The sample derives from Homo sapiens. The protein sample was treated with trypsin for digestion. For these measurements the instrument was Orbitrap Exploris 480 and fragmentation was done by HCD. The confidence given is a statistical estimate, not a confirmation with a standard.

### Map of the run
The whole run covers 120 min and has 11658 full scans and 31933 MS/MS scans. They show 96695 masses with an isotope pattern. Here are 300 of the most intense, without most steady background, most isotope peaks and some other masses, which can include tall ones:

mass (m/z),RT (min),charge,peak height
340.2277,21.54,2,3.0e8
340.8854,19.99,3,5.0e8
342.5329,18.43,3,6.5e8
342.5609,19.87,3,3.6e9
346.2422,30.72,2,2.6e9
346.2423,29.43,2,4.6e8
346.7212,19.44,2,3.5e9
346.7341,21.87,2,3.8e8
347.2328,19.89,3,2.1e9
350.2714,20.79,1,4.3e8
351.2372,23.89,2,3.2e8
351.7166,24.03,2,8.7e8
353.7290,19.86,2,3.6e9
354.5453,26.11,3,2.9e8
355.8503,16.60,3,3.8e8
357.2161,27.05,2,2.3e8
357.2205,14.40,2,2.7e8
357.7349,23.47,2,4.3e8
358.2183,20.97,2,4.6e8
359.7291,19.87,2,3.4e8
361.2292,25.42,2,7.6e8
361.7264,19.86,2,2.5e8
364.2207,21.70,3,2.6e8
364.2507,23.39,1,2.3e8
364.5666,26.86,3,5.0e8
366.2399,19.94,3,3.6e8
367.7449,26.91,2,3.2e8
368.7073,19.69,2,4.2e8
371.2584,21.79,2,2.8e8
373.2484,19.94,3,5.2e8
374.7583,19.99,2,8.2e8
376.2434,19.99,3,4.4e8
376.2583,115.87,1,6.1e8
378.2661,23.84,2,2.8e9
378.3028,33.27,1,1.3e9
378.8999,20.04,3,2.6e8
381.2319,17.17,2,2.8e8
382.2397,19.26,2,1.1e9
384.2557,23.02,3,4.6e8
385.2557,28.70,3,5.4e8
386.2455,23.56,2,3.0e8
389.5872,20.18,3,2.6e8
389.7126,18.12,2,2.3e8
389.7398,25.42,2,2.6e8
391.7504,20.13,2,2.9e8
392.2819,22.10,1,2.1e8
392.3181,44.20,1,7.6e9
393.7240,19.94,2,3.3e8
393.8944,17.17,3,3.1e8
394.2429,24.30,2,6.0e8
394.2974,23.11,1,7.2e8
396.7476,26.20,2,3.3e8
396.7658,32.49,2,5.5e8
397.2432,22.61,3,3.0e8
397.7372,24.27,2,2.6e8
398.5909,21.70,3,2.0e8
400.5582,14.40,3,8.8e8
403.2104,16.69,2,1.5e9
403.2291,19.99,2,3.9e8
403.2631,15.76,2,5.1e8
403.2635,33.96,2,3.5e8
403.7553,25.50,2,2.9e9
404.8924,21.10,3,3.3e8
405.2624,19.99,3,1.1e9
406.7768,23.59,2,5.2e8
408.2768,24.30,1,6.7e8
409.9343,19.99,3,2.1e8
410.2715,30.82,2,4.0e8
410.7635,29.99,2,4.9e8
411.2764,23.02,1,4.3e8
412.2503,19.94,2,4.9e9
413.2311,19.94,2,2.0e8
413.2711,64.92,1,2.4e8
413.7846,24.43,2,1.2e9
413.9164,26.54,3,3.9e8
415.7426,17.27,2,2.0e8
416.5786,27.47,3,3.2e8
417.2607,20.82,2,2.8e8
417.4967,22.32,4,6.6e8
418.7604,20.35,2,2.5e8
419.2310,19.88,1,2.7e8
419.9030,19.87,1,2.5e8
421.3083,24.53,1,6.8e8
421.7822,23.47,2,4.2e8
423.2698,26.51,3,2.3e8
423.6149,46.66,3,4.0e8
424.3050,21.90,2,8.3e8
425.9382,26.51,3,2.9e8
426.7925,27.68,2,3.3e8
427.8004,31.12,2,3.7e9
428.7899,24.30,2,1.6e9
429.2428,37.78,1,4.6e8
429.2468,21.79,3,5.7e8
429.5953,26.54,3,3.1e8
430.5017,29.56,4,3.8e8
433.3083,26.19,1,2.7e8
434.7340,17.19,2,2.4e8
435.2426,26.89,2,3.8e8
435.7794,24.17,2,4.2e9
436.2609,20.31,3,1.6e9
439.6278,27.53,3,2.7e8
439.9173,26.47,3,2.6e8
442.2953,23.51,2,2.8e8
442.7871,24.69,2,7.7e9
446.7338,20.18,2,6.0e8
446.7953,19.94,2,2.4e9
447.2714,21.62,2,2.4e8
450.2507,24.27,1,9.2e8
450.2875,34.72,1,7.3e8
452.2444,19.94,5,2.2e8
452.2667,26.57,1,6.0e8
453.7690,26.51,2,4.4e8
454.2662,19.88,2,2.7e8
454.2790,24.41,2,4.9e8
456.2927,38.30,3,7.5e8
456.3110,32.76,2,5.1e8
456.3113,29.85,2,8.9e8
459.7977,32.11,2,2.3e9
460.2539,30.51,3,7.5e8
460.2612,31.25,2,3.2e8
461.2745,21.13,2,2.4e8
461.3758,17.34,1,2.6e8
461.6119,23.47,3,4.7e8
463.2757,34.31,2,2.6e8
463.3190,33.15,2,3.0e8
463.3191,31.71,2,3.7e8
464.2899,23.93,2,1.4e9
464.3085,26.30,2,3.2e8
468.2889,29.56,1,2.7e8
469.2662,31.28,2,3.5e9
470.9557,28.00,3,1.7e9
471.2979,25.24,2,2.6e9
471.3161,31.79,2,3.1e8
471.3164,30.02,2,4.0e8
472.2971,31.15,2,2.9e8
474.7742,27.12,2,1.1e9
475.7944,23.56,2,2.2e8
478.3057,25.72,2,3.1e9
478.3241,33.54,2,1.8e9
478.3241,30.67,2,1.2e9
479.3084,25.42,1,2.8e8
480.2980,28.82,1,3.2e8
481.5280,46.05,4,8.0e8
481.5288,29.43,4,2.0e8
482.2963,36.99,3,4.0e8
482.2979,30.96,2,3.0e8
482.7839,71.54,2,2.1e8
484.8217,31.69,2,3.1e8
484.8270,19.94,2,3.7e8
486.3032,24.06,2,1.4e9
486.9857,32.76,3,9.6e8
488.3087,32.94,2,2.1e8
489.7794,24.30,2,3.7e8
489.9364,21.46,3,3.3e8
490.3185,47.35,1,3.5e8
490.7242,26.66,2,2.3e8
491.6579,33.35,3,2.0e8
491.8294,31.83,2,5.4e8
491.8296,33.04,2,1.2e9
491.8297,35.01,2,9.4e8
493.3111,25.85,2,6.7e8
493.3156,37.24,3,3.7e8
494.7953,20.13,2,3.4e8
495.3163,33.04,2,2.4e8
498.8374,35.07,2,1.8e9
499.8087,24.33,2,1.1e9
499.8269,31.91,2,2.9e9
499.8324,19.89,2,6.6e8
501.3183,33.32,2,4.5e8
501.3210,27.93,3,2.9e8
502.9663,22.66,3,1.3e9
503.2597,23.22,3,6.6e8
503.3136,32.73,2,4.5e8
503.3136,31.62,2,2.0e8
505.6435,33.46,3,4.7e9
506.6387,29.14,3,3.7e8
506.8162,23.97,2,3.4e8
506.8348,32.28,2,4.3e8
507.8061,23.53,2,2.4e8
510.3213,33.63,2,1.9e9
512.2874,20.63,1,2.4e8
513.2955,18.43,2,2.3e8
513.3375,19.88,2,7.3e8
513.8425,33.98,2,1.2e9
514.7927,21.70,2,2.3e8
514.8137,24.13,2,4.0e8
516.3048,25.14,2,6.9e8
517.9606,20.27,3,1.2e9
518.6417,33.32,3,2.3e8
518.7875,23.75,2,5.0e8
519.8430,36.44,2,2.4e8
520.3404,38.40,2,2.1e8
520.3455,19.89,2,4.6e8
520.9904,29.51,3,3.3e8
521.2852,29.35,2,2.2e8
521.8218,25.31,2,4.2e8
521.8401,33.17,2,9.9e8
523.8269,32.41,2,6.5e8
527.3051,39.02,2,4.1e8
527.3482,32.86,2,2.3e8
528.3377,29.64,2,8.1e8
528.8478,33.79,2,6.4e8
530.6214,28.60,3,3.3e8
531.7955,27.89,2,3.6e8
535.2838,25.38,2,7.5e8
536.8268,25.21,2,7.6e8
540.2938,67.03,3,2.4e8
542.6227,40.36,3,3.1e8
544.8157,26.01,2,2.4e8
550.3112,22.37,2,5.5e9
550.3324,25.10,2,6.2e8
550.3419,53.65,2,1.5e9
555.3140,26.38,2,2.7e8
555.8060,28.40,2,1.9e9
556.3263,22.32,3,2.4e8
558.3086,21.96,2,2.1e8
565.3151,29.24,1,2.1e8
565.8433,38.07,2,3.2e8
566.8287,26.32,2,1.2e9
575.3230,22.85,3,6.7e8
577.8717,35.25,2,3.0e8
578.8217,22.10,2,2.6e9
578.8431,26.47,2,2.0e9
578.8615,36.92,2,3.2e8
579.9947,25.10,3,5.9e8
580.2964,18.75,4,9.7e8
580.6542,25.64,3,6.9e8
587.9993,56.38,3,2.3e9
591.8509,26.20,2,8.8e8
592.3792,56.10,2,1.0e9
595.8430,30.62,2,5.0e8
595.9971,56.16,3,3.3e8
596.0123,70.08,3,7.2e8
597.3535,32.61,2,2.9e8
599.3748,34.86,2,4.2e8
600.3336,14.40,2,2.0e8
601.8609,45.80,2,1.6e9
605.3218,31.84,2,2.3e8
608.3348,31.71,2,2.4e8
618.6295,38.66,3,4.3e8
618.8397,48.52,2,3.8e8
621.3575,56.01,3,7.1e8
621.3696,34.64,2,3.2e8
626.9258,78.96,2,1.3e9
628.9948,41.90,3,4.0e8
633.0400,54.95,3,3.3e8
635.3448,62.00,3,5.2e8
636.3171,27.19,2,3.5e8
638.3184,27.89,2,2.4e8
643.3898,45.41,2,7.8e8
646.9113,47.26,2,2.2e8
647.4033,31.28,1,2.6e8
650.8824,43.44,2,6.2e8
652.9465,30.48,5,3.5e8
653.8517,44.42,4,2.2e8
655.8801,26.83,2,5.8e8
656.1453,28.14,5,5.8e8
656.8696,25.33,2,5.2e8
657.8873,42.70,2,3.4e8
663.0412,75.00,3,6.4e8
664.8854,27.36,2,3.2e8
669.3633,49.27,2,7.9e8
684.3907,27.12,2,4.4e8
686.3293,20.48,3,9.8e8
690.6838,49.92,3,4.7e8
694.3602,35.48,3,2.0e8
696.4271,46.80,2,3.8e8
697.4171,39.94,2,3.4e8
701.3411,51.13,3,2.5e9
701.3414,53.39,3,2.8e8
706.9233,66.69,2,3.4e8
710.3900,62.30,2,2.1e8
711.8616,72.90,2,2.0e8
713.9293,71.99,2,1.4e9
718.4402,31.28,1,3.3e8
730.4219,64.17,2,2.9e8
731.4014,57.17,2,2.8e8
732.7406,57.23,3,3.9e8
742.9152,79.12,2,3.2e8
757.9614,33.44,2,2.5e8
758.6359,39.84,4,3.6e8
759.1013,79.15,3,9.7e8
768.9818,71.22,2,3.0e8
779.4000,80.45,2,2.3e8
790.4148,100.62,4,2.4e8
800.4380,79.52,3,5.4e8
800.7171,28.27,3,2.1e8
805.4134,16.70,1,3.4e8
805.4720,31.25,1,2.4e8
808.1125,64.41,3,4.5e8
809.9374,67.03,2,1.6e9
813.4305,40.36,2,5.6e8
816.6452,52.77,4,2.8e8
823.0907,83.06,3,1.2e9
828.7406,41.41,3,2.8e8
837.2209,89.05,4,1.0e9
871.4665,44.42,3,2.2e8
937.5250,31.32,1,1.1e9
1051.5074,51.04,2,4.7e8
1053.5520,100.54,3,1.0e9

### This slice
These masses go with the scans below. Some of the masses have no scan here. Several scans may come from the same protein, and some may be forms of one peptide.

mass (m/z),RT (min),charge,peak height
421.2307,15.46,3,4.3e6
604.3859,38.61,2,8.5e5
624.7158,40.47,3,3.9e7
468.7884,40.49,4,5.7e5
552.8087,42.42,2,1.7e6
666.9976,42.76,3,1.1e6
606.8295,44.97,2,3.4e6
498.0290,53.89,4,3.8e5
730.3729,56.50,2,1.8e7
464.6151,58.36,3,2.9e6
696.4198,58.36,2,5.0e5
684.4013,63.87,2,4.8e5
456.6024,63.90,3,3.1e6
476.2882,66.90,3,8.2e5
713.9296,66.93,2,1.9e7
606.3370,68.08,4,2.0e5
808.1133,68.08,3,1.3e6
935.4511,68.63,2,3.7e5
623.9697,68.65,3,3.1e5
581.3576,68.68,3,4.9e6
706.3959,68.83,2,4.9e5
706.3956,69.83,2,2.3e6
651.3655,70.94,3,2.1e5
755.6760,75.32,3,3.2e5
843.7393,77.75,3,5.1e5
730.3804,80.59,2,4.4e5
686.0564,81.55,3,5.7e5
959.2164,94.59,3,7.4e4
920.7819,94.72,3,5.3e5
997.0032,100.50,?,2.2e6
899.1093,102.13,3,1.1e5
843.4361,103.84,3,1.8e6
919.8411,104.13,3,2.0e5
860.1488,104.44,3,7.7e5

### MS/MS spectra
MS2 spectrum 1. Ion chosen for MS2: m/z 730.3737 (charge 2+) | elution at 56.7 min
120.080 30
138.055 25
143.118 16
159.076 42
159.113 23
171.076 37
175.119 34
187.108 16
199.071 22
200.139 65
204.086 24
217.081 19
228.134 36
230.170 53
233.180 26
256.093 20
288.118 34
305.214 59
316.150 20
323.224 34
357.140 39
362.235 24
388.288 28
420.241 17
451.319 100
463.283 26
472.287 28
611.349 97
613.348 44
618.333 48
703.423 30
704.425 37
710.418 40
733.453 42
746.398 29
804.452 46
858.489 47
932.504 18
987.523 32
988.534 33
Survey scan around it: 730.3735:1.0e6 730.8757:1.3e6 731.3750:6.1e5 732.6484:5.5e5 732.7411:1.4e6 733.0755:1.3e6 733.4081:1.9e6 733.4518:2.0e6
Assignments:
451.319 → y1
611.349 → y2
710.418 → y3
159.076 → b2
288.118 → b3
357.140 → b4-H2O
316.150 → internal ESV
120.080 → Imm-F
305.214 → cleaved tag
Best match: TGESVEFVC[Carbamidomethyl]K[TMTpro]
Assignment confidence: 99%
Alternative assignments: none in contention
From: Complement factor H (CFH, P08603)

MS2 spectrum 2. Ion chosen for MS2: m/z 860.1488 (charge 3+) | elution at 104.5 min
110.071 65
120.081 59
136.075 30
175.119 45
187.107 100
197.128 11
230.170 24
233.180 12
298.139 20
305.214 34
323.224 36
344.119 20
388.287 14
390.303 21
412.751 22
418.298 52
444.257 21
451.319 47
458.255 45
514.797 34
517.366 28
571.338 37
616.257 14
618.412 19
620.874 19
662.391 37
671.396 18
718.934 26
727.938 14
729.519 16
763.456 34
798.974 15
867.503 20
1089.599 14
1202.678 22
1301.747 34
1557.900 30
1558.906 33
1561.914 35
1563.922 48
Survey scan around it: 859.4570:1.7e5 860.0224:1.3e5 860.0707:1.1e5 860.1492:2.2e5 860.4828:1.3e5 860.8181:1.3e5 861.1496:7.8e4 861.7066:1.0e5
Assignments:
187.107 → y2
418.298 → b1
618.412 → b3
458.255 → b5^2
514.797 → b6^2
571.338 → b7^2
620.874 → b8^2
671.396 → b9^2
727.938 → b10^2
763.456 → b11^2
798.974 → b12^2
867.503 → b13^2
662.391 → b9-H2O^2
718.934 → b10-H2O^2
390.303 → a1
298.139 → internal PAE
110.071 → Imm-H
120.081 → Imm-F
305.214 → cleaved tag
Best match: [TMTpro]-LLSHC[Carbamidomethyl]LLVTLAAHLPAEFTPA
Assignment confidence: 99%
Alternative assignments: none in contention
From: Hemoglobin subunit alpha (HBA1, P69905) (or a close relative)

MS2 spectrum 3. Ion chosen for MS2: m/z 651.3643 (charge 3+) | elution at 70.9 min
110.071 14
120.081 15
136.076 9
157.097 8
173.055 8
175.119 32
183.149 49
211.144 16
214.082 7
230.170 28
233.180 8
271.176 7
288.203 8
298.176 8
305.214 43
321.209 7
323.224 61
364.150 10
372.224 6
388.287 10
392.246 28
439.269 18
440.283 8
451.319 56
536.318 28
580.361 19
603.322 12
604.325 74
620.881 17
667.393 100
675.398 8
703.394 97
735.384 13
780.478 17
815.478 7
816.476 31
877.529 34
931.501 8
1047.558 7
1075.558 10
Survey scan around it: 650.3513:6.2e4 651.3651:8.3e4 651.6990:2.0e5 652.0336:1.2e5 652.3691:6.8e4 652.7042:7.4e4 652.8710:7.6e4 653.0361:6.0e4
Assignments:
451.319 → y1
580.361 → y2
667.393 → y3
780.478 → y4
877.529 → y5
439.269 → y5^2
392.246 → b1
604.325 → b3
703.394 → b4
816.476 → b5
931.501 → b6
1075.558 → b8
675.398 → a4
1047.558 → a8
173.055 → internal N[Deamidated]G
183.149 → internal PI-CO
211.144 → internal PI
298.176 → internal SPI
305.214 → cleaved tag
Best match: [TMTpro]-SPDVIN[Deamidated]GSPISQ[Deamidated]K[TMTpro]
Assignment confidence: 99%
Alternative assignments: none in contention
From: Complement factor H (CFH, P08603)

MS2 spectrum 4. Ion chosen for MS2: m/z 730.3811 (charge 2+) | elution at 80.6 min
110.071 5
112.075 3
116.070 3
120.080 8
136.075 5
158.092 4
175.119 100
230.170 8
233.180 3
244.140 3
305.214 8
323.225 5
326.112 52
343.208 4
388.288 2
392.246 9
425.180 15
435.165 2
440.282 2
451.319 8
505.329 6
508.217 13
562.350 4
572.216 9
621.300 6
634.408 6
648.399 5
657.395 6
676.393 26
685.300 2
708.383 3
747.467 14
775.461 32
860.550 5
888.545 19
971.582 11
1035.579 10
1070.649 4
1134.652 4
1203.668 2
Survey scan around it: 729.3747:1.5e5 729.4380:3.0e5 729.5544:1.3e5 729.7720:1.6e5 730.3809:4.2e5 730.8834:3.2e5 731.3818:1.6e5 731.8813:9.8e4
Assignments:
175.119 → y1
326.112 → y2
425.180 → y3
572.216 → y4
685.300 → y5
392.246 → b1
505.329 → b2
562.350 → b3
676.393 → b4
775.461 → b5
888.545 → b6
1035.579 → b7
1134.652 → b8
158.092 → y1-NH3
508.217 → y4-CH4SO
621.300 → y5-CH4SO
971.582 → b7-CH4SO
1070.649 → b8-CH4SO
648.399 → a4
747.467 → a5
860.550 → a6
305.214 → cleaved tag
Best match: [TMTpro]-SLGNVIM[Oxidation]VC[Trioxidation]R
Assignment confidence: 90%
Alternative assignments: none in contention
From: Complement factor H (CFH, P08603)

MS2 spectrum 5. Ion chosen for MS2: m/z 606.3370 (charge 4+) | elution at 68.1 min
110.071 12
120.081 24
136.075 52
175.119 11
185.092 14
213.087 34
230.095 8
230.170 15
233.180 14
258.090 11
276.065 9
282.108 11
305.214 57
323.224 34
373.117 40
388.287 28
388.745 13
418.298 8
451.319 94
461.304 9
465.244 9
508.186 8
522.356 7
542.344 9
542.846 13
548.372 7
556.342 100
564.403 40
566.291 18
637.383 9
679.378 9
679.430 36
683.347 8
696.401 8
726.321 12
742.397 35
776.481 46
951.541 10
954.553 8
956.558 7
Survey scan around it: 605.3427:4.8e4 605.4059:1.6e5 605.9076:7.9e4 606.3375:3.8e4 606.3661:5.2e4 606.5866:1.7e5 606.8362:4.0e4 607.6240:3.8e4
Assignments:
451.319 → y1
564.403 → y2
679.430 → y3
776.481 → y4
388.745 → y4^2
465.244 → b1
566.291 → b2
679.378 → b3
556.342 → b4^2
742.397 → b7^2
185.092 → internal PD-CO
213.087 → internal PD
230.095 → internal PC[Carbamidomethyl]-CO
258.090 → internal PC[Carbamidomethyl]
276.065 → internal C[Carbamidomethyl]D
373.117 → internal PC[Carbamidomethyl]D
136.075 → Imm-Y
305.214 → cleaved tag
Best match: [TMTpro]-C[Carbamidomethyl]TLK[TMTpro]PC[Carbamidomethyl]DYPDIK[TMTpro]
Assignment confidence: 99%
Alternative assignments: none in contention
From: Complement factor H (CFH, P08603)

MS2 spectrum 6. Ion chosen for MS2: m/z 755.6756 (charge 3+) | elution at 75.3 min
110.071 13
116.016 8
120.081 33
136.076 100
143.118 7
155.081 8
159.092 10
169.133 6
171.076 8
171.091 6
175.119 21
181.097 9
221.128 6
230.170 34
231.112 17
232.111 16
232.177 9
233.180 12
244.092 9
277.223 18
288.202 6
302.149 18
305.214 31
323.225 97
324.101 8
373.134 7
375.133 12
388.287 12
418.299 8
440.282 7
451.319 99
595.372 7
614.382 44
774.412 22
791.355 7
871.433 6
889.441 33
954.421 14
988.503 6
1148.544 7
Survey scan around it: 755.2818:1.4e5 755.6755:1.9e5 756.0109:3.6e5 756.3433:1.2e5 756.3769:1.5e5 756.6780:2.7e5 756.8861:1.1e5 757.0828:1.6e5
Assignments:
451.319 → y1
614.382 → y2
774.412 → y3
889.441 → y4
988.503 → y5
1148.544 → y6
791.355 → b7
954.421 → b8
871.433 → y4-H2O
231.112 → b2-H2O
302.149 → b3-H2O
221.128 → a2
244.092 → internal DQ
324.101 → internal YC[Carbamidomethyl]
373.134 → internal EDQ
375.133 → internal C[Carbamidomethyl]VD
120.081 → Imm-F
136.076 → Imm-Y
305.214 → cleaved tag
Best match: FTAVEDQYYC[Carbamidomethyl]VDC[Carbamidomethyl]YK[TMTpro]
Assignment confidence: 99%
Alternative assignments: none in contention
From: Four and a half LIM domains protein 1 (FHL1, Q13642)

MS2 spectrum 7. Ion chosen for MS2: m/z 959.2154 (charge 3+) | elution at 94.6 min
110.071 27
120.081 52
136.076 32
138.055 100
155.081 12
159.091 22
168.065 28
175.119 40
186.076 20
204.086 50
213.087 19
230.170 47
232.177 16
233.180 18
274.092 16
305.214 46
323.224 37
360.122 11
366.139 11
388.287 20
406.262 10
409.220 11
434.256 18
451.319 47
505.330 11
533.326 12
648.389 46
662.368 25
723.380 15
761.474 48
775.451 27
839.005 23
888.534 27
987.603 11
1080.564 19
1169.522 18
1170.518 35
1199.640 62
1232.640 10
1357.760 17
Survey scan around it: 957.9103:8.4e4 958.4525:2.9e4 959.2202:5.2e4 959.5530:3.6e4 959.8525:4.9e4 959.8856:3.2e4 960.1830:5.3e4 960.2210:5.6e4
Assignments:
175.119 → y1
1199.640 → y11
434.256 → b1
533.326 → b2
662.368 → b3
775.451 → b4
888.534 → b5
987.603 → b6
839.005 → b9^2
409.220 → y4-NH3
406.262 → a1
505.330 → a2
120.081 → Imm-F
305.214 → cleaved tag
Best match: [TMTpro]-EVELIVQEK[TMTpro]PFTVEISPGPR
Assignment confidence: 90%
Alternative assignments: none in contention
From: Vascular cell adhesion protein 1 (VCAM1, P19320)

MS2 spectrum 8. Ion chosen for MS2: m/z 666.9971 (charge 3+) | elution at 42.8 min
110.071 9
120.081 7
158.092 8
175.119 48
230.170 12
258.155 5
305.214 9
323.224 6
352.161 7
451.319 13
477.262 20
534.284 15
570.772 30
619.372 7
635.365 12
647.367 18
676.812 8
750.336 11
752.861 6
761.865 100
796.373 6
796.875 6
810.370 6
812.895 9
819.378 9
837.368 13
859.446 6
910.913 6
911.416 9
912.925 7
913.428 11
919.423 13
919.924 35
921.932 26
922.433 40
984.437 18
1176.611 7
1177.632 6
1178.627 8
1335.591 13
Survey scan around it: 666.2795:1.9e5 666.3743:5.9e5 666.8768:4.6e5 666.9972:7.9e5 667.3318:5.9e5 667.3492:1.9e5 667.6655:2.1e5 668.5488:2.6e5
Assignments:
175.119 → y1
750.336 → y8
837.368 → y9
984.437 → y10
570.772 → y11^2
676.812 → y13^2
761.865 → y15^2
819.378 → y16^2
477.262 → b2
534.284 → b3
647.367 → b4
859.446 → b6
812.895 → b14^2
158.092 → y1-NH3
1335.591 → y13-NH3
752.861 → y15-H2O^2
810.370 → y16-H2O^2
619.372 → a4
120.081 → Imm-F
305.214 → cleaved tag
Best match: [TMTpro]-GDGIPDRFSGSSSGAER
Assignment confidence: 99%
Alternative assignments: none in contention
From: Immunoglobulin lambda variable 4-69 (IGLV4-69, A0A075B6H9)

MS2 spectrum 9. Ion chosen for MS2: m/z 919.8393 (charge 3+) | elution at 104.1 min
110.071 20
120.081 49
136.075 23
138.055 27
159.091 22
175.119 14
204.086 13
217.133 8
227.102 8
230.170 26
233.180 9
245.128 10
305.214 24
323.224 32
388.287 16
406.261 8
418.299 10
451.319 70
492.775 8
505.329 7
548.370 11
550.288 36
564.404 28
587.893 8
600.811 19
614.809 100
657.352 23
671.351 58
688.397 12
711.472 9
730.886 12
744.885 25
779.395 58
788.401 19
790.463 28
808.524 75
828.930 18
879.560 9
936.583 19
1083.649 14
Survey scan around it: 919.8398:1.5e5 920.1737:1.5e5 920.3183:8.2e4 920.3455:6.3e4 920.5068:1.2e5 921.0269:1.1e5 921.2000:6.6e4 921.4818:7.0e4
Assignments:
451.319 → y1
564.404 → y2
711.472 → y3
808.524 → y4
879.560 → y5
936.583 → y6
1083.649 → y7
406.261 → b1
505.329 → b2
790.463 → b5
492.775 → b7^2
550.288 → b8^2
614.809 → b9^2
671.351 → b10^2
744.885 → b11^2
788.401 → b12^2
779.395 → b12-H2O^2
828.930 → b13-H2O^2
217.133 → internal PF-CO
245.128 → internal PF
110.071 → Imm-H
120.081 → Imm-F
305.214 → cleaved tag
Best match: [TMTpro]-TVIGDHGDELFSVFGAPFLK[TMTpro]
Assignment confidence: 99%
Alternative assignments: none in contention
From: Liver carboxylesterase 1 (CES1, P23141)

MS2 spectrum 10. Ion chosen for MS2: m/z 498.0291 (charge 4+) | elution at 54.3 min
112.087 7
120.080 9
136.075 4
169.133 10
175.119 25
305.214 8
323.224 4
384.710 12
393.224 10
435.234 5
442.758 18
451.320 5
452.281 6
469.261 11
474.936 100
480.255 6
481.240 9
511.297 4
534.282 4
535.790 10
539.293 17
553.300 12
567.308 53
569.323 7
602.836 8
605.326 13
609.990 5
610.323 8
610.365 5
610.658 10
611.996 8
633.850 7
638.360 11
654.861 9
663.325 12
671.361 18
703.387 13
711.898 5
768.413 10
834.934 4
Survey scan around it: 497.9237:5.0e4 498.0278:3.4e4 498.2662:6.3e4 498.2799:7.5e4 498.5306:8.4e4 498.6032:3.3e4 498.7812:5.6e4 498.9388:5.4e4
Assignments:
175.119 → y1
435.234 → y3
393.224 → y6^2
442.758 → y7^2
535.790 → y9^2
711.898 → y12^2
474.936 → y12^3
452.281 → b1
567.308 → b2
553.300 → b7^2
602.836 → b8^2
671.361 → y5-NH3
768.413 → y6-NH3
384.710 → y6-NH3^2
605.326 → y10-NH3^2
654.861 → y11-NH3^2
703.387 → y12-NH3^2
539.293 → internal PVRGE
638.360 → internal PVRGEV
112.087 → Imm-R-NH3
120.080 → Imm-F
136.075 → Imm-Y
305.214 → cleaved tag
Best match: [TMTpro]-FDPVRGEVPPRYPR
Assignment confidence: 99%
Alternative assignments: none in contention
From: Hemopexin (HPX, P02790)

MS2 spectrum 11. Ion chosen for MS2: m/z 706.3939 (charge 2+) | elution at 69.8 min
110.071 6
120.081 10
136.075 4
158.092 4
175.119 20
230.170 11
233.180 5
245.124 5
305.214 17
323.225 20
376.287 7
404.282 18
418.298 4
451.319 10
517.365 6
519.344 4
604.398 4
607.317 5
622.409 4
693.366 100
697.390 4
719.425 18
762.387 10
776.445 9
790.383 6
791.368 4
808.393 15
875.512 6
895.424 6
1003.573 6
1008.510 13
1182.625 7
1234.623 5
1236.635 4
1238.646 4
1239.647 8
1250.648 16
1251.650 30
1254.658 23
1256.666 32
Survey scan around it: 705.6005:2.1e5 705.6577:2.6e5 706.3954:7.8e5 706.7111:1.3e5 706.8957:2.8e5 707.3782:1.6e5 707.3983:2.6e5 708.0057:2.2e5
Assignments:
175.119 → y1
693.366 → y6
808.393 → y7
895.424 → y8
1008.510 → y9
404.282 → b1
517.365 → b2
604.398 → b3
719.425 → b4
776.445 → b5
875.512 → b6
1003.573 → b7
158.092 → y1-NH3
245.124 → y2-NH3
790.383 → y7-H2O
791.368 → y7-NH3
376.287 → a1
697.390 → p-H2O^2
120.081 → Imm-F
305.214 → cleaved tag
Best match: [TMTpro]-VLSN[Deamidated]GVQFSR
Assignment confidence: 99%
Alternative assignments: none in contention
From: Galactose mutarotase (GALM, Q96C23)

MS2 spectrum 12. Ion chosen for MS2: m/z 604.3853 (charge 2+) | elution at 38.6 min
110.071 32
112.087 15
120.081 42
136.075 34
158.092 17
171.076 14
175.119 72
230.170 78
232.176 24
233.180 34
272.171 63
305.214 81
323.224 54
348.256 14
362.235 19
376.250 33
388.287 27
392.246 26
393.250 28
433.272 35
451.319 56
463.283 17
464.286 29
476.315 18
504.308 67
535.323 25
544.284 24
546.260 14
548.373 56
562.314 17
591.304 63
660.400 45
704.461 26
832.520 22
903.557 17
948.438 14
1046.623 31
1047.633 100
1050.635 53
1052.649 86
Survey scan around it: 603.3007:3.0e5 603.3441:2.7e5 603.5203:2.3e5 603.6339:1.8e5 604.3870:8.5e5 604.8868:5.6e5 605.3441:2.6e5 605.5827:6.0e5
Assignments:
451.319 → y1
548.373 → y2
704.461 → y4
832.520 → y6
376.250 → b1
433.272 → b2
504.308 → b3
660.400 → b5
348.256 → a1
476.315 → a3
305.214 → cleaved tag
Best match: [TMTpro]-AGAVGPK[TMTpro]
Assignment confidence: 60%
Alternative assignments: none in contention
From: Apolipoprotein B receptor (APOBR, Q0VD83), if the peptide is right

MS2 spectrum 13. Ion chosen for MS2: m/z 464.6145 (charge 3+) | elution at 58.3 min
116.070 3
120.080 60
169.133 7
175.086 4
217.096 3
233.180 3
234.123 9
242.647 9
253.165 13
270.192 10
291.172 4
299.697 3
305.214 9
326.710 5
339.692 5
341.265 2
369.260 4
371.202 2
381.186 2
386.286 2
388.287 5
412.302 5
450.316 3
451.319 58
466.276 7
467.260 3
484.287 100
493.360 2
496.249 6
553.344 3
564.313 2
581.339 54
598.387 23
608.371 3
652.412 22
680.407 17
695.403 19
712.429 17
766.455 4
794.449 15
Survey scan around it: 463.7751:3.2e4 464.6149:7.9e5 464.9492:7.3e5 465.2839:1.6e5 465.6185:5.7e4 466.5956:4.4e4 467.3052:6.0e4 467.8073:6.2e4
Assignments:
451.319 → y1
598.387 → y2
299.697 → y2^2
712.429 → y3
270.192 → b2
369.260 → b3
484.287 → b4
242.647 → b4^2
581.339 → b5
291.172 → b5^2
680.407 → b6
794.449 → b7
695.403 → y3-NH3
253.165 → b2-NH3
466.276 → b4-H2O
467.260 → b4-NH3
564.313 → b5-NH3
341.265 → a3
553.344 → a5
652.412 → a6
766.455 → a7
371.202 → internal RVD
120.080 → Imm-F
305.214 → cleaved tag
Best match: LRVDPVNFK[TMTpro]
Assignment confidence: 99%
Alternative assignments: none in contention
From: Hemoglobin subunit alpha (HBA1, P69905) (or a close relative)

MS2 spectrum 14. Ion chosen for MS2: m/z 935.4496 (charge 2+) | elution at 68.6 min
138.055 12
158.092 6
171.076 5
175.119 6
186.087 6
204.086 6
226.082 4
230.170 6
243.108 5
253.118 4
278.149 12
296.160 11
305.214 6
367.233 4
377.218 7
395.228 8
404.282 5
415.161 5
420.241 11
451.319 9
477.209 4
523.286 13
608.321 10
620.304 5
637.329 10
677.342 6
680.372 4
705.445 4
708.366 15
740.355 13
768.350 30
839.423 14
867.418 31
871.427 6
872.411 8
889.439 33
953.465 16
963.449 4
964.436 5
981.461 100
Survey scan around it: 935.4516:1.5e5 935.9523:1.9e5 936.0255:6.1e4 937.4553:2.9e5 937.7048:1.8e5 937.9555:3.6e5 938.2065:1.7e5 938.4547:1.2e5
Assignments:
253.118 → y2
889.439 → y8
420.241 → b1
608.321 → b3
768.350 → b4
867.418 → b5
981.461 → b6
477.209 → y4-H2O
871.427 → y8-H2O
872.411 → y8-NH3
963.449 → b6-H2O
964.436 → b6-NH3
740.355 → a4
839.423 → a5
953.465 → a6
158.092 → internal NA-CO
186.087 → internal NA
243.108 → internal QN
278.149 → internal PPT-H2O
296.160 → internal PPT
395.228 → internal PPTV
523.286 → internal PPTVQ
637.329 → internal PPTVQN
305.214 → cleaved tag
Best match: [TMTpro]-DTSC[Carbamidomethyl]VNPPTVQNAY
Assignment confidence: 90%
Alternative assignments: none in contention
From: Complement factor H (CFH, P08603)

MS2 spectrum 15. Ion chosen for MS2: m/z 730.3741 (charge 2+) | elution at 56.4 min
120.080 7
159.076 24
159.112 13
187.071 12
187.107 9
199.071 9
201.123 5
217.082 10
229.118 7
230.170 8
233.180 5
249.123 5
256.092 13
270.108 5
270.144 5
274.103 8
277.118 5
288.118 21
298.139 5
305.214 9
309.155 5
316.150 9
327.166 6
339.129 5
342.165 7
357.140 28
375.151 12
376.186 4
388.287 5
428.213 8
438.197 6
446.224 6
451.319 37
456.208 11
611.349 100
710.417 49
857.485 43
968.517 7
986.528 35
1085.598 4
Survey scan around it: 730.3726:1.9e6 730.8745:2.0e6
Same precursor as scan 1 and at about the same time. Shared peaks include scan 1's b2, b3, y1, y2 and y3.
Assignments:
451.319 → y1
611.349 → y2
710.417 → y3
857.485 → y4
986.528 → y5
1085.598 → y6
159.076 → b2
288.118 → b3
375.151 → b4
968.517 → y5-H2O
270.108 → b3-H2O
357.140 → b4-H2O
456.208 → b5-H2O
159.112 → internal SV-CO
187.071 → internal GE
187.107 → internal SV
199.071 → internal ES-H2O
201.123 → internal VE-CO
217.082 → internal ES
229.118 → internal VE
249.123 → internal EF-CO
256.092 → internal GES-H2O
274.103 → internal GES
277.118 → internal EF
298.139 → internal ESV-H2O
316.150 → internal ESV
376.186 → internal VEF
120.080 → Imm-F
305.214 → cleaved tag
Best match: TGESVEFVC[Carbamidomethyl]K[TMTpro]
Assignment confidence: 99%
Alternative assignments: none in contention
From: Complement factor H (CFH, P08603)

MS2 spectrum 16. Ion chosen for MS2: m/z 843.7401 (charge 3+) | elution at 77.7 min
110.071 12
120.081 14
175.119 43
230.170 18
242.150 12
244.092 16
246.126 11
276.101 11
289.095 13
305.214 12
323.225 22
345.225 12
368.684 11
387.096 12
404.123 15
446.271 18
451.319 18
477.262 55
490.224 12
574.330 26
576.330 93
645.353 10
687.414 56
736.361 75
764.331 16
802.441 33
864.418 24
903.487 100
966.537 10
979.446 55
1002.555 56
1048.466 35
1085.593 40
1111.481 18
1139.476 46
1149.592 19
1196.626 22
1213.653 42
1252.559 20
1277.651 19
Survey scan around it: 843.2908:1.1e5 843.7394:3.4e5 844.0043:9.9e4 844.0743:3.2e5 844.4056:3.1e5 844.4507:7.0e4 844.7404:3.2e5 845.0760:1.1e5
Assignments:
175.119 → y1
345.225 → y3
446.271 → y4
574.330 → y5
687.414 → y6
802.441 → y7
903.487 → y8
1002.555 → y9
1149.592 → y10
1277.651 → y11
477.262 → b2
576.330 → b3
736.361 → b4
864.418 → b5
979.446 → b6
1139.476 → b7
1252.559 → b8
1085.593 → y10-CH4SO
1213.653 → y11-CH4SO
1111.481 → a7
242.150 → internal IQ
244.092 → internal QD
276.101 → internal QM[Oxidation]
289.095 → internal C[Carbamidomethyl]Q
404.123 → internal C[Carbamidomethyl]QD
305.214 → cleaved tag
Best match: [TMTpro]-GDVC[Carbamidomethyl]QDC[Carbamidomethyl]IQM[Oxidation]VTDIQTAVR
Assignment confidence: 99%
Alternative assignments: none in contention
From: Prosaposin (PSAP, P07602)

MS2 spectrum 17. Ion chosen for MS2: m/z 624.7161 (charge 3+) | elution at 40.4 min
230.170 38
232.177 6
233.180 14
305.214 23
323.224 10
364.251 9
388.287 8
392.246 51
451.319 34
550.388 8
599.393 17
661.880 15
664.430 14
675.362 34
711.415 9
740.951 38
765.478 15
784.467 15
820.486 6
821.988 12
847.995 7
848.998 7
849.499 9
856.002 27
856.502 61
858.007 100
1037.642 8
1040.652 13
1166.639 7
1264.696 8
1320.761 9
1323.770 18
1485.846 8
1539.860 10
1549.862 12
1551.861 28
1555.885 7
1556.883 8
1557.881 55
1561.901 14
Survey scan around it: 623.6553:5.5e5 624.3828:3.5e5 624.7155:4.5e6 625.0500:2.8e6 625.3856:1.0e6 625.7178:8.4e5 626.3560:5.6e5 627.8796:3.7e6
Assignments:
451.319 → y1
550.388 → y2
664.430 → y3
765.478 → y4
599.393 → y5^2
740.951 → y8^2
392.246 → b1
675.362 → b4
661.880 → b7^2
711.415 → b8^2
364.251 → a1
305.214 → cleaved tag
Best match: [TMTpro]-SPADK[TMTpro]TNVK[TMTpro]
Assignment confidence: 99%
Alternative assignments: none in contention
From: Hemoglobin subunit alpha (HBA1, P69905) (or a close relative)

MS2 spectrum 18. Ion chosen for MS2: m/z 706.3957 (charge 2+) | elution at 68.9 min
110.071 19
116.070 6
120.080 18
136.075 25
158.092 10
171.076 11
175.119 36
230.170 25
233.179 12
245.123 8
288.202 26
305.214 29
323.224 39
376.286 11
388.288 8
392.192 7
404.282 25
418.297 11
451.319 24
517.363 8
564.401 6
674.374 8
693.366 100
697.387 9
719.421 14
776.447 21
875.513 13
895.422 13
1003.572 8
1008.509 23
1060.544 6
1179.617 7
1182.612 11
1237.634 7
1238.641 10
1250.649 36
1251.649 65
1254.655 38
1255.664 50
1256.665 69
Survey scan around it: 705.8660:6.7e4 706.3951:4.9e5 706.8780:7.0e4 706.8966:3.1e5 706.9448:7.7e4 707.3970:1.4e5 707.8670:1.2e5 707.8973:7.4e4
Same precursor as scan 11. The peaks in common include scan 11's b4, b5, b6, b7, y1, y6, y8 and y9.
Assignments:
175.119 → y1
693.366 → y6
895.422 → y8
1008.509 → y9
404.282 → b1
517.363 → b2
719.421 → b4
776.447 → b5
875.513 → b6
1003.572 → b7
158.092 → y1-NH3
245.123 → y2-NH3
392.192 → y3-NH3
376.286 → a1
697.387 → p-H2O^2
120.080 → Imm-F
305.214 → cleaved tag
Best match: [TMTpro]-VLSN[Deamidated]GVQFSR
Assignment confidence: 99%
Alternative assignments: none in contention
From: Galactose mutarotase (GALM, Q96C23)

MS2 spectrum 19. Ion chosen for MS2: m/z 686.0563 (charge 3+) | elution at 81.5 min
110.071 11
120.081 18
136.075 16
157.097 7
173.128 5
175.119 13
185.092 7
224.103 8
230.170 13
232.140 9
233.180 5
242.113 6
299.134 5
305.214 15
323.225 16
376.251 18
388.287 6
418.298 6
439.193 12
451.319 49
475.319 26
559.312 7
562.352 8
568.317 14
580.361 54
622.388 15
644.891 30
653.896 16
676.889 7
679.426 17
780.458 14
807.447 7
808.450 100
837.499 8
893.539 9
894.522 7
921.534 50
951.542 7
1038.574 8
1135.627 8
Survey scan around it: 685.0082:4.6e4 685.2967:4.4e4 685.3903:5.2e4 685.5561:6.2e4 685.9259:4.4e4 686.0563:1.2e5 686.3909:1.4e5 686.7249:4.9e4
Assignments:
451.319 → y1
580.361 → y2
679.426 → y3
837.499 → y5
894.522 → y6
951.542 → y7
1038.574 → y8
1135.627 → y9
568.317 → y9^2
376.251 → b1
475.319 → b2
622.388 → b3
808.450 → b5
921.534 → b6
562.352 → y2-H2O
559.312 → y9-H2O^2
780.458 → a5
893.539 → a6
157.097 → internal PS-CO
185.092 → internal PS
224.103 → internal PSG-H2O
242.113 → internal PSG
299.134 → internal PSGG
120.081 → Imm-F
305.214 → cleaved tag
Best match: [TMTpro]-AVFGELPSGGGTVEK[TMTpro]
Assignment confidence: 99%
Alternative assignments: none in contention
From: Galactose mutarotase (GALM, Q96C23)

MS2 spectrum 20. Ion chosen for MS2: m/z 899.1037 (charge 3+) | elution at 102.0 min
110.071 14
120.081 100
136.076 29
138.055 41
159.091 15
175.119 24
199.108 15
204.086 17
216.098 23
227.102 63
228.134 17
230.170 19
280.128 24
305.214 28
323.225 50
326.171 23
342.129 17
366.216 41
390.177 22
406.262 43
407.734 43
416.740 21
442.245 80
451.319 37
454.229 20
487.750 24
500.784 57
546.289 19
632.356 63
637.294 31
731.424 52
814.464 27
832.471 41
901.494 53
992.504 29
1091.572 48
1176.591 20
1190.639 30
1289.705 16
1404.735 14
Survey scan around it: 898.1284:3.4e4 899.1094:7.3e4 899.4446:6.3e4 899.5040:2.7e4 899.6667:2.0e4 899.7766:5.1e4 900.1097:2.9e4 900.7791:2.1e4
Assignments:
280.128 → y2
406.262 → b1
632.356 → b3
731.424 → b4
832.471 → b5
992.504 → b6
1091.572 → b7
1190.639 → b8
1289.705 → b9
1404.735 → b10
390.177 → y3-H2O
814.464 → b5-H2O
326.171 → internal PEV
342.129 → internal EDP
454.229 → internal PEVQ
120.081 → Imm-F
305.214 → cleaved tag
Best match: [TMTpro]-TPEVTC[Carbamidomethyl]VVVDVSQEDPEVQFN
Assignment confidence: 99%
Alternative assignments: none in contention
From: Immunoglobulin heavy constant gamma 4 (IGHG4, P01861)

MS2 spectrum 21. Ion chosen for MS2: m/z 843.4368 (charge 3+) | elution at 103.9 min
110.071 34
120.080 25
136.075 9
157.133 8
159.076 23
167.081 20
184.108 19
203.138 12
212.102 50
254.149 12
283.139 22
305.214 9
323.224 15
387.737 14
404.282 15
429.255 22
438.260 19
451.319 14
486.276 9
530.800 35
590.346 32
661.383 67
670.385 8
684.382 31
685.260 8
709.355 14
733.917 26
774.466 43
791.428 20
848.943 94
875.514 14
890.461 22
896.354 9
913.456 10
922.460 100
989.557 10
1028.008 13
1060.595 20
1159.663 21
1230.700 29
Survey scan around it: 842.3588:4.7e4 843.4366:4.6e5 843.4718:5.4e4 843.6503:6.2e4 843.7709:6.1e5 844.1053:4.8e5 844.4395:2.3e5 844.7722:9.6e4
Assignments:
203.138 → y2
404.282 → b1
590.346 → b3
661.383 → b4
774.466 → b5
875.514 → b6
989.557 → b7
1060.595 → b8
1159.663 → b9
1230.700 → b10
684.382 → b11^2
733.917 → b12^2
791.428 → b13^2
848.943 → b14^2
922.460 → b15^2
1028.008 → b17^2
913.456 → b15-H2O^2
159.076 → internal SA
184.108 → internal PN-CO
212.102 → internal PN
283.139 → internal PNA
110.071 → Imm-H
305.214 → cleaved tag
Best match: [TMTpro]-VADALTNAVAHVDDM[Oxidation]PNALSAL
Assignment confidence: 95%
Alternative assignments: none in contention
From: Hemoglobin subunit alpha (HBA1, P69905) (or a close relative)

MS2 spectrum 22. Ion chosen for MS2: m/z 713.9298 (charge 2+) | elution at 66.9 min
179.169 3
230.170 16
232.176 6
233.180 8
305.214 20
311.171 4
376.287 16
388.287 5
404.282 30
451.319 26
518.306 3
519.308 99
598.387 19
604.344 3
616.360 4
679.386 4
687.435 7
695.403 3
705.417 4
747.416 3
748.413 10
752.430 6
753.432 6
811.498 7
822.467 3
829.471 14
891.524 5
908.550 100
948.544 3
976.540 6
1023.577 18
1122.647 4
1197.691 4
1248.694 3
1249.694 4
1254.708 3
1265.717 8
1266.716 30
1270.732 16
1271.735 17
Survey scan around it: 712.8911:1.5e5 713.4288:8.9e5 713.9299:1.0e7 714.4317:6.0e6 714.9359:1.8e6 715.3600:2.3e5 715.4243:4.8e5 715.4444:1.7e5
Compared with scan 13, the neutral mass is about 35.02 Da heavier. Recurring here: scan 13's y1 and y2. Shifted by that mass: scan 13's b3 to 404.282 (b1 here), b4 to 519.308 (b2 here), b5 to 616.360 (b3 here), b7 to 829.471 (b5 here).
Assignments:
451.319 → y1
598.387 → y2
811.498 → y4
908.550 → y5
1023.577 → y6
404.282 → b1
519.308 → b2
616.360 → b3
829.471 → b5
976.540 → b6
695.403 → y3-NH3
891.524 → y5-NH3
376.287 → a1
948.544 → a6
705.417 → p-NH3^2
311.171 → internal PVN
305.214 → cleaved tag
Best match: [TMTpro]-VDPVNFK[TMTpro]
Assignment confidence: 95%
Alternative assignments: none in contention
From: Hemoglobin subunit alpha (HBA1, P69905) (or a close relative)

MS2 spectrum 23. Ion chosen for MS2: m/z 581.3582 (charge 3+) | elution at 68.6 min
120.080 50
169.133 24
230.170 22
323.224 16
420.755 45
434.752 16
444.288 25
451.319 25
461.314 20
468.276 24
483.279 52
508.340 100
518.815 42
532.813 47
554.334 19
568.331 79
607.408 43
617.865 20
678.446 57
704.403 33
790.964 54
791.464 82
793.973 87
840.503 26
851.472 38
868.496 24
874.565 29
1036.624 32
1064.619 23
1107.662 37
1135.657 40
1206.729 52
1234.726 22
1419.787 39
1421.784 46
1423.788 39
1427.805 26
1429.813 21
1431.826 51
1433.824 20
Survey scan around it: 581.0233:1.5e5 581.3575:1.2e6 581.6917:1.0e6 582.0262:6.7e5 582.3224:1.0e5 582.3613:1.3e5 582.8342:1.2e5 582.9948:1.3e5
Assignments:
451.319 → y1
508.340 → y2
607.408 → y3
678.446 → y4
874.565 → y6
461.314 → b1
868.496 → b4
434.752 → b4^2
483.279 → b5^2
1064.619 → b6
532.813 → b6^2
1135.657 → b7
568.331 → b7^2
1234.726 → b8
617.865 → b8^2
704.403 → b3-NH3
851.472 → b4-NH3
840.503 → a4
1036.624 → a6
1107.662 → a7
1206.729 → a8
120.080 → Imm-F
Best match: [TMTpro]-RPYFPVAVGK[TMTpro]
Assignment confidence: 99%
Alternative assignments: none in contention
From: Complement factor H (CFH, P08603) (or a close relative)

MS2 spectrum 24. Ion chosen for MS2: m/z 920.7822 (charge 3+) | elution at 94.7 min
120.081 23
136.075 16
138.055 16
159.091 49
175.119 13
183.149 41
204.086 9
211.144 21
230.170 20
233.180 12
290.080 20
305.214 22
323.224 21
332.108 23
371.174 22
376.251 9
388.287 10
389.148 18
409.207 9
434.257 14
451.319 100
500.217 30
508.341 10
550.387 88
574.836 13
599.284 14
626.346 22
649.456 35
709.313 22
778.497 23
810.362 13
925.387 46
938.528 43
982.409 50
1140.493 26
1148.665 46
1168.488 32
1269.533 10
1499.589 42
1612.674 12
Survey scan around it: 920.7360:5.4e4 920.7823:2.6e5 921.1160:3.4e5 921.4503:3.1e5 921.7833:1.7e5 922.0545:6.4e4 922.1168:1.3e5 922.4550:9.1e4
Assignments:
451.319 → y1
550.387 → y2
649.456 → y3
778.497 → y4
938.528 → y5
1148.665 → y7
574.836 → y7^2
434.257 → b1
709.313 → b3
810.362 → b4
925.387 → b5
982.409 → b6
1168.488 → b7
1269.533 → b8
1499.589 → b10
1612.674 → b11
1140.493 → a7
183.149 → internal IP-CO
211.144 → internal IP
290.080 → internal C[Carbamidomethyl]E
332.108 → internal DTD
371.174 → internal PIC[Carbamidomethyl]
389.148 → internal C[Carbamidomethyl]EV
500.217 → internal PIC[Carbamidomethyl]E
599.284 → internal PIC[Carbamidomethyl]EV
159.091 → Imm-W
305.214 → cleaved tag
Best match: [TMTpro]-EC[Carbamidomethyl]DTDGWTN[Deamidated]DIPIC[Carbamidomethyl]EVVK[TMTpro]
Assignment confidence: 95%
Alternative assignments: none in contention
From: Complement factor H (CFH, P08603)

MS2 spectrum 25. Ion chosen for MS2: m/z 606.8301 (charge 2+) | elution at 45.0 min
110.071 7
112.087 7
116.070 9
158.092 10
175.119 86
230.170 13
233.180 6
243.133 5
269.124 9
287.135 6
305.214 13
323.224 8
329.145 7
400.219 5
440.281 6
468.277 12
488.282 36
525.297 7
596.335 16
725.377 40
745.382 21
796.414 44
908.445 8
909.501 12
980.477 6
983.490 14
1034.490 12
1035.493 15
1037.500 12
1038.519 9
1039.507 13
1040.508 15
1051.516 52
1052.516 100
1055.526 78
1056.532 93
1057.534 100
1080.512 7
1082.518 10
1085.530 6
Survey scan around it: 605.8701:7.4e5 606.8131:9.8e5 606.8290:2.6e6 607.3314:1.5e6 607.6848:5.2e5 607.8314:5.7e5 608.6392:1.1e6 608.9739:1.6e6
Assignments:
175.119 → y1
488.282 → y4
745.382 → y7
468.277 → b1
525.297 → b2
596.335 → b3
725.377 → b4
796.414 → b5
909.501 → b6
158.092 → y1-NH3
287.135 → y2-NH3
400.219 → y3-NH3
440.281 → a1
329.145 → internal GAEA
112.087 → Imm-R-NH3
305.214 → cleaved tag
Best match: [TMTpro]-YGAEALER
Assignment confidence: 99%
Alternative assignments: none in contention
From: Hemoglobin subunit alpha (HBA1, P69905) (or a close relative)

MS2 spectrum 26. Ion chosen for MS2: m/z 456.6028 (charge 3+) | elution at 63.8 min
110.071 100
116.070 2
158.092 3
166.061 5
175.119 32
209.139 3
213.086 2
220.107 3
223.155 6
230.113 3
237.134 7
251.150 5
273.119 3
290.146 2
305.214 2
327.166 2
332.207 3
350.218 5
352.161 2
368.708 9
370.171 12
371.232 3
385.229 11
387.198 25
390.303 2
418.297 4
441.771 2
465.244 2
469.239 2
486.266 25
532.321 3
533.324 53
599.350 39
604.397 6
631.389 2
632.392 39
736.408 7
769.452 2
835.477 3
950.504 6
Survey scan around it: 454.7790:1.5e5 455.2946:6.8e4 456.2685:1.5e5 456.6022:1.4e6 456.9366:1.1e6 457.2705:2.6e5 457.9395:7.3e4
Assignments:
175.119 → y1
290.146 → y2
387.198 → y3
486.266 → y4
599.350 → y5
736.408 → y6
368.708 → y6^2
835.477 → y7
950.504 → y8
418.297 → b1
533.324 → b2
632.392 → b3
769.452 → b4
385.229 → b4^2
441.771 → b5^2
158.092 → y1-NH3
273.119 → y2-NH3
370.171 → y3-NH3
469.239 → y4-NH3
390.303 → a1
604.397 → a3
209.139 → internal VH-CO
213.086 → internal PD
223.155 → internal HL-CO
237.134 → internal VH
251.150 → internal HL
350.218 → internal VHL
352.161 → internal DVH
465.244 → internal DVHL
110.071 → Imm-H
305.214 → cleaved tag
Best match: [TMTpro]-IDVHLVPDR
Assignment confidence: 99%
Alternative assignments: none in contention
From: Complement factor H (CFH, P08603)

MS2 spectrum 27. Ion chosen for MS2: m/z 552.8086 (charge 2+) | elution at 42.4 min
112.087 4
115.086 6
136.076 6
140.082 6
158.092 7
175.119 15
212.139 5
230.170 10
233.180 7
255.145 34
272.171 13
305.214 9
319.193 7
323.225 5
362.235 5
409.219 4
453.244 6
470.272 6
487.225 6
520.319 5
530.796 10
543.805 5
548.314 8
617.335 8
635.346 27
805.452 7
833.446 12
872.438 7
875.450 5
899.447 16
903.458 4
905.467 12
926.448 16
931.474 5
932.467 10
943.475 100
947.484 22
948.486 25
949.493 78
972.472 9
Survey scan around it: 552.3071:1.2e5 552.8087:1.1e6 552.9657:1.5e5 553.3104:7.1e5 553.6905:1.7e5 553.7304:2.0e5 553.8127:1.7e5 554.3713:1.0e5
Assignments:
175.119 → y1
272.171 → y2
470.272 → y4
362.235 → b1
548.314 → b2
635.346 → b3
833.446 → b5
158.092 → y1-NH3
255.145 → y2-NH3
453.244 → y4-NH3
617.335 → b3-H2O
520.319 → a2
805.452 → a5
543.805 → p-H2O^2
112.087 → Imm-R-NH3
305.214 → cleaved tag
Best match: [TMTpro]-GWSPTPR
Assignment confidence: 98%
Alternative assignments: none in contention
From: Complement factor H (CFH, P08603) (or a close relative)

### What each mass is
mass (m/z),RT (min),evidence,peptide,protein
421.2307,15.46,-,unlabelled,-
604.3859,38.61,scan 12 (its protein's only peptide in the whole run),[TMTpro]-AGAVGPK[TMTpro] (uncertain),"APOBR, if the peptide is right (rests on one peptide)"
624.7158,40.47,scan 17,[TMTpro]-SPADK[TMTpro]TNVK[TMTpro],HBA1 (or a close relative)
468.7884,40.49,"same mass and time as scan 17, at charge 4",[TMTpro]-SPADK[TMTpro]TNVK[TMTpro],HBA1 (or a close relative)
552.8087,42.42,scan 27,[TMTpro]-GWSPTPR,CFH (or a close relative)
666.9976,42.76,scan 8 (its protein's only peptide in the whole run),[TMTpro]-GDGIPDRFSGSSSGAER,IGLV4-69 (rests on one peptide)
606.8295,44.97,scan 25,[TMTpro]-YGAEALER,HBA1 (or a close relative)
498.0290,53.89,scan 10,[TMTpro]-FDPVRGEVPPRYPR,HPX
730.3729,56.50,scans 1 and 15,TGESVEFVC[Carbamidomethyl]K[TMTpro],CFH
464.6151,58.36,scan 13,LRVDPVNFK[TMTpro],HBA1 (or a close relative)
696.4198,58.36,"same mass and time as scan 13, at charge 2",LRVDPVNFK[TMTpro],HBA1 (or a close relative)
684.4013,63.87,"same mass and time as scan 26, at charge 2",[TMTpro]-IDVHLVPDR,CFH
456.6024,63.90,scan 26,[TMTpro]-IDVHLVPDR,CFH
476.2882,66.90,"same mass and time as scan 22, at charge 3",[TMTpro]-VDPVNFK[TMTpro],HBA1 (or a close relative)
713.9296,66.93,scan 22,[TMTpro]-VDPVNFK[TMTpro],HBA1 (or a close relative)
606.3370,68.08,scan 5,[TMTpro]-C[Carbamidomethyl]TLK[TMTpro]PC[Carbamidomethyl]DYPDIK[TMTpro],CFH
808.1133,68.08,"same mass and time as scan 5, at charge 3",[TMTpro]-C[Carbamidomethyl]TLK[TMTpro]PC[Carbamidomethyl]DYPDIK[TMTpro],CFH
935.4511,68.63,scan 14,[TMTpro]-DTSC[Carbamidomethyl]VNPPTVQNAY,CFH
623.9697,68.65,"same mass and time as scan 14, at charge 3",[TMTpro]-DTSC[Carbamidomethyl]VNPPTVQNAY,CFH
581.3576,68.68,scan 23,[TMTpro]-RPYFPVAVGK[TMTpro],CFH (or a close relative)
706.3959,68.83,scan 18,[TMTpro]-VLSN[Deamidated]GVQFSR,GALM
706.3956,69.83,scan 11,[TMTpro]-VLSN[Deamidated]GVQFSR,GALM
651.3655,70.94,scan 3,[TMTpro]-SPDVIN[Deamidated]GSPISQ[Deamidated]K[TMTpro],CFH
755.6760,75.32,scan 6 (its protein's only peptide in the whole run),FTAVEDQYYC[Carbamidomethyl]VDC[Carbamidomethyl]YK[TMTpro],FHL1 (rests on one peptide)
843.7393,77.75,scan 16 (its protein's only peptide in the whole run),[TMTpro]-GDVC[Carbamidomethyl]QDC[Carbamidomethyl]IQM[Oxidation]VTDIQTAVR,PSAP (rests on one peptide)
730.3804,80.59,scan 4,[TMTpro]-SLGNVIM[Oxidation]VC[Trioxidation]R,CFH
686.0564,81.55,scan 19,[TMTpro]-AVFGELPSGGGTVEK[TMTpro],GALM
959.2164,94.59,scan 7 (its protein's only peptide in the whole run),[TMTpro]-EVELIVQEK[TMTpro]PFTVEISPGPR,VCAM1 (rests on one peptide)
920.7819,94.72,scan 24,[TMTpro]-EC[Carbamidomethyl]DTDGWTN[Deamidated]DIPIC[Carbamidomethyl]EVVK[TMTpro],CFH
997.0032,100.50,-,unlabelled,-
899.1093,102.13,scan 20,[TMTpro]-TPEVTC[Carbamidomethyl]VVVDVSQEDPEVQFN,IGHG4
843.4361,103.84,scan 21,[TMTpro]-VADALTNAVAHVDDM[Oxidation]PNALSAL,HBA1 (or a close relative)
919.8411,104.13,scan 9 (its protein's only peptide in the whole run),[TMTpro]-TVIGDHGDELFSVFGAPFLK[TMTpro],CES1 (rests on one peptide)
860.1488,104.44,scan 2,[TMTpro]-LLSHC[Carbamidomethyl]LLVTLAAHLPAEFTPA,HBA1 (or a close relative)

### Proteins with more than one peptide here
- Scans 1, 3, 4, 5, 14, 15, 23, 24, 26 and 27: 9 peptides of Complement factor H (CFH, P08603). These scans cover residues 58-67, 128-145, 212-224, 320-331, 342-351, 435-441, 574-582, 1045-1058 and 1193-1202 of its 1231 residues. 2 of the peptides could also come from a close relative.
- Scans 2, 13, 17, 21, 22 and 25: 6 peptides of Hemoglobin subunit alpha (HBA1, P69905). These scans cover residues 4-12, 25-32, 63-84 and 92-121 of its 142 residues. 2 of the peptides could also come from a close relative.
- Scans 11, 18 and 19: 2 peptides of Galactose mutarotase (GALM, Q96C23). These scans cover residues 7-21 and 122-131 of its 342 residues.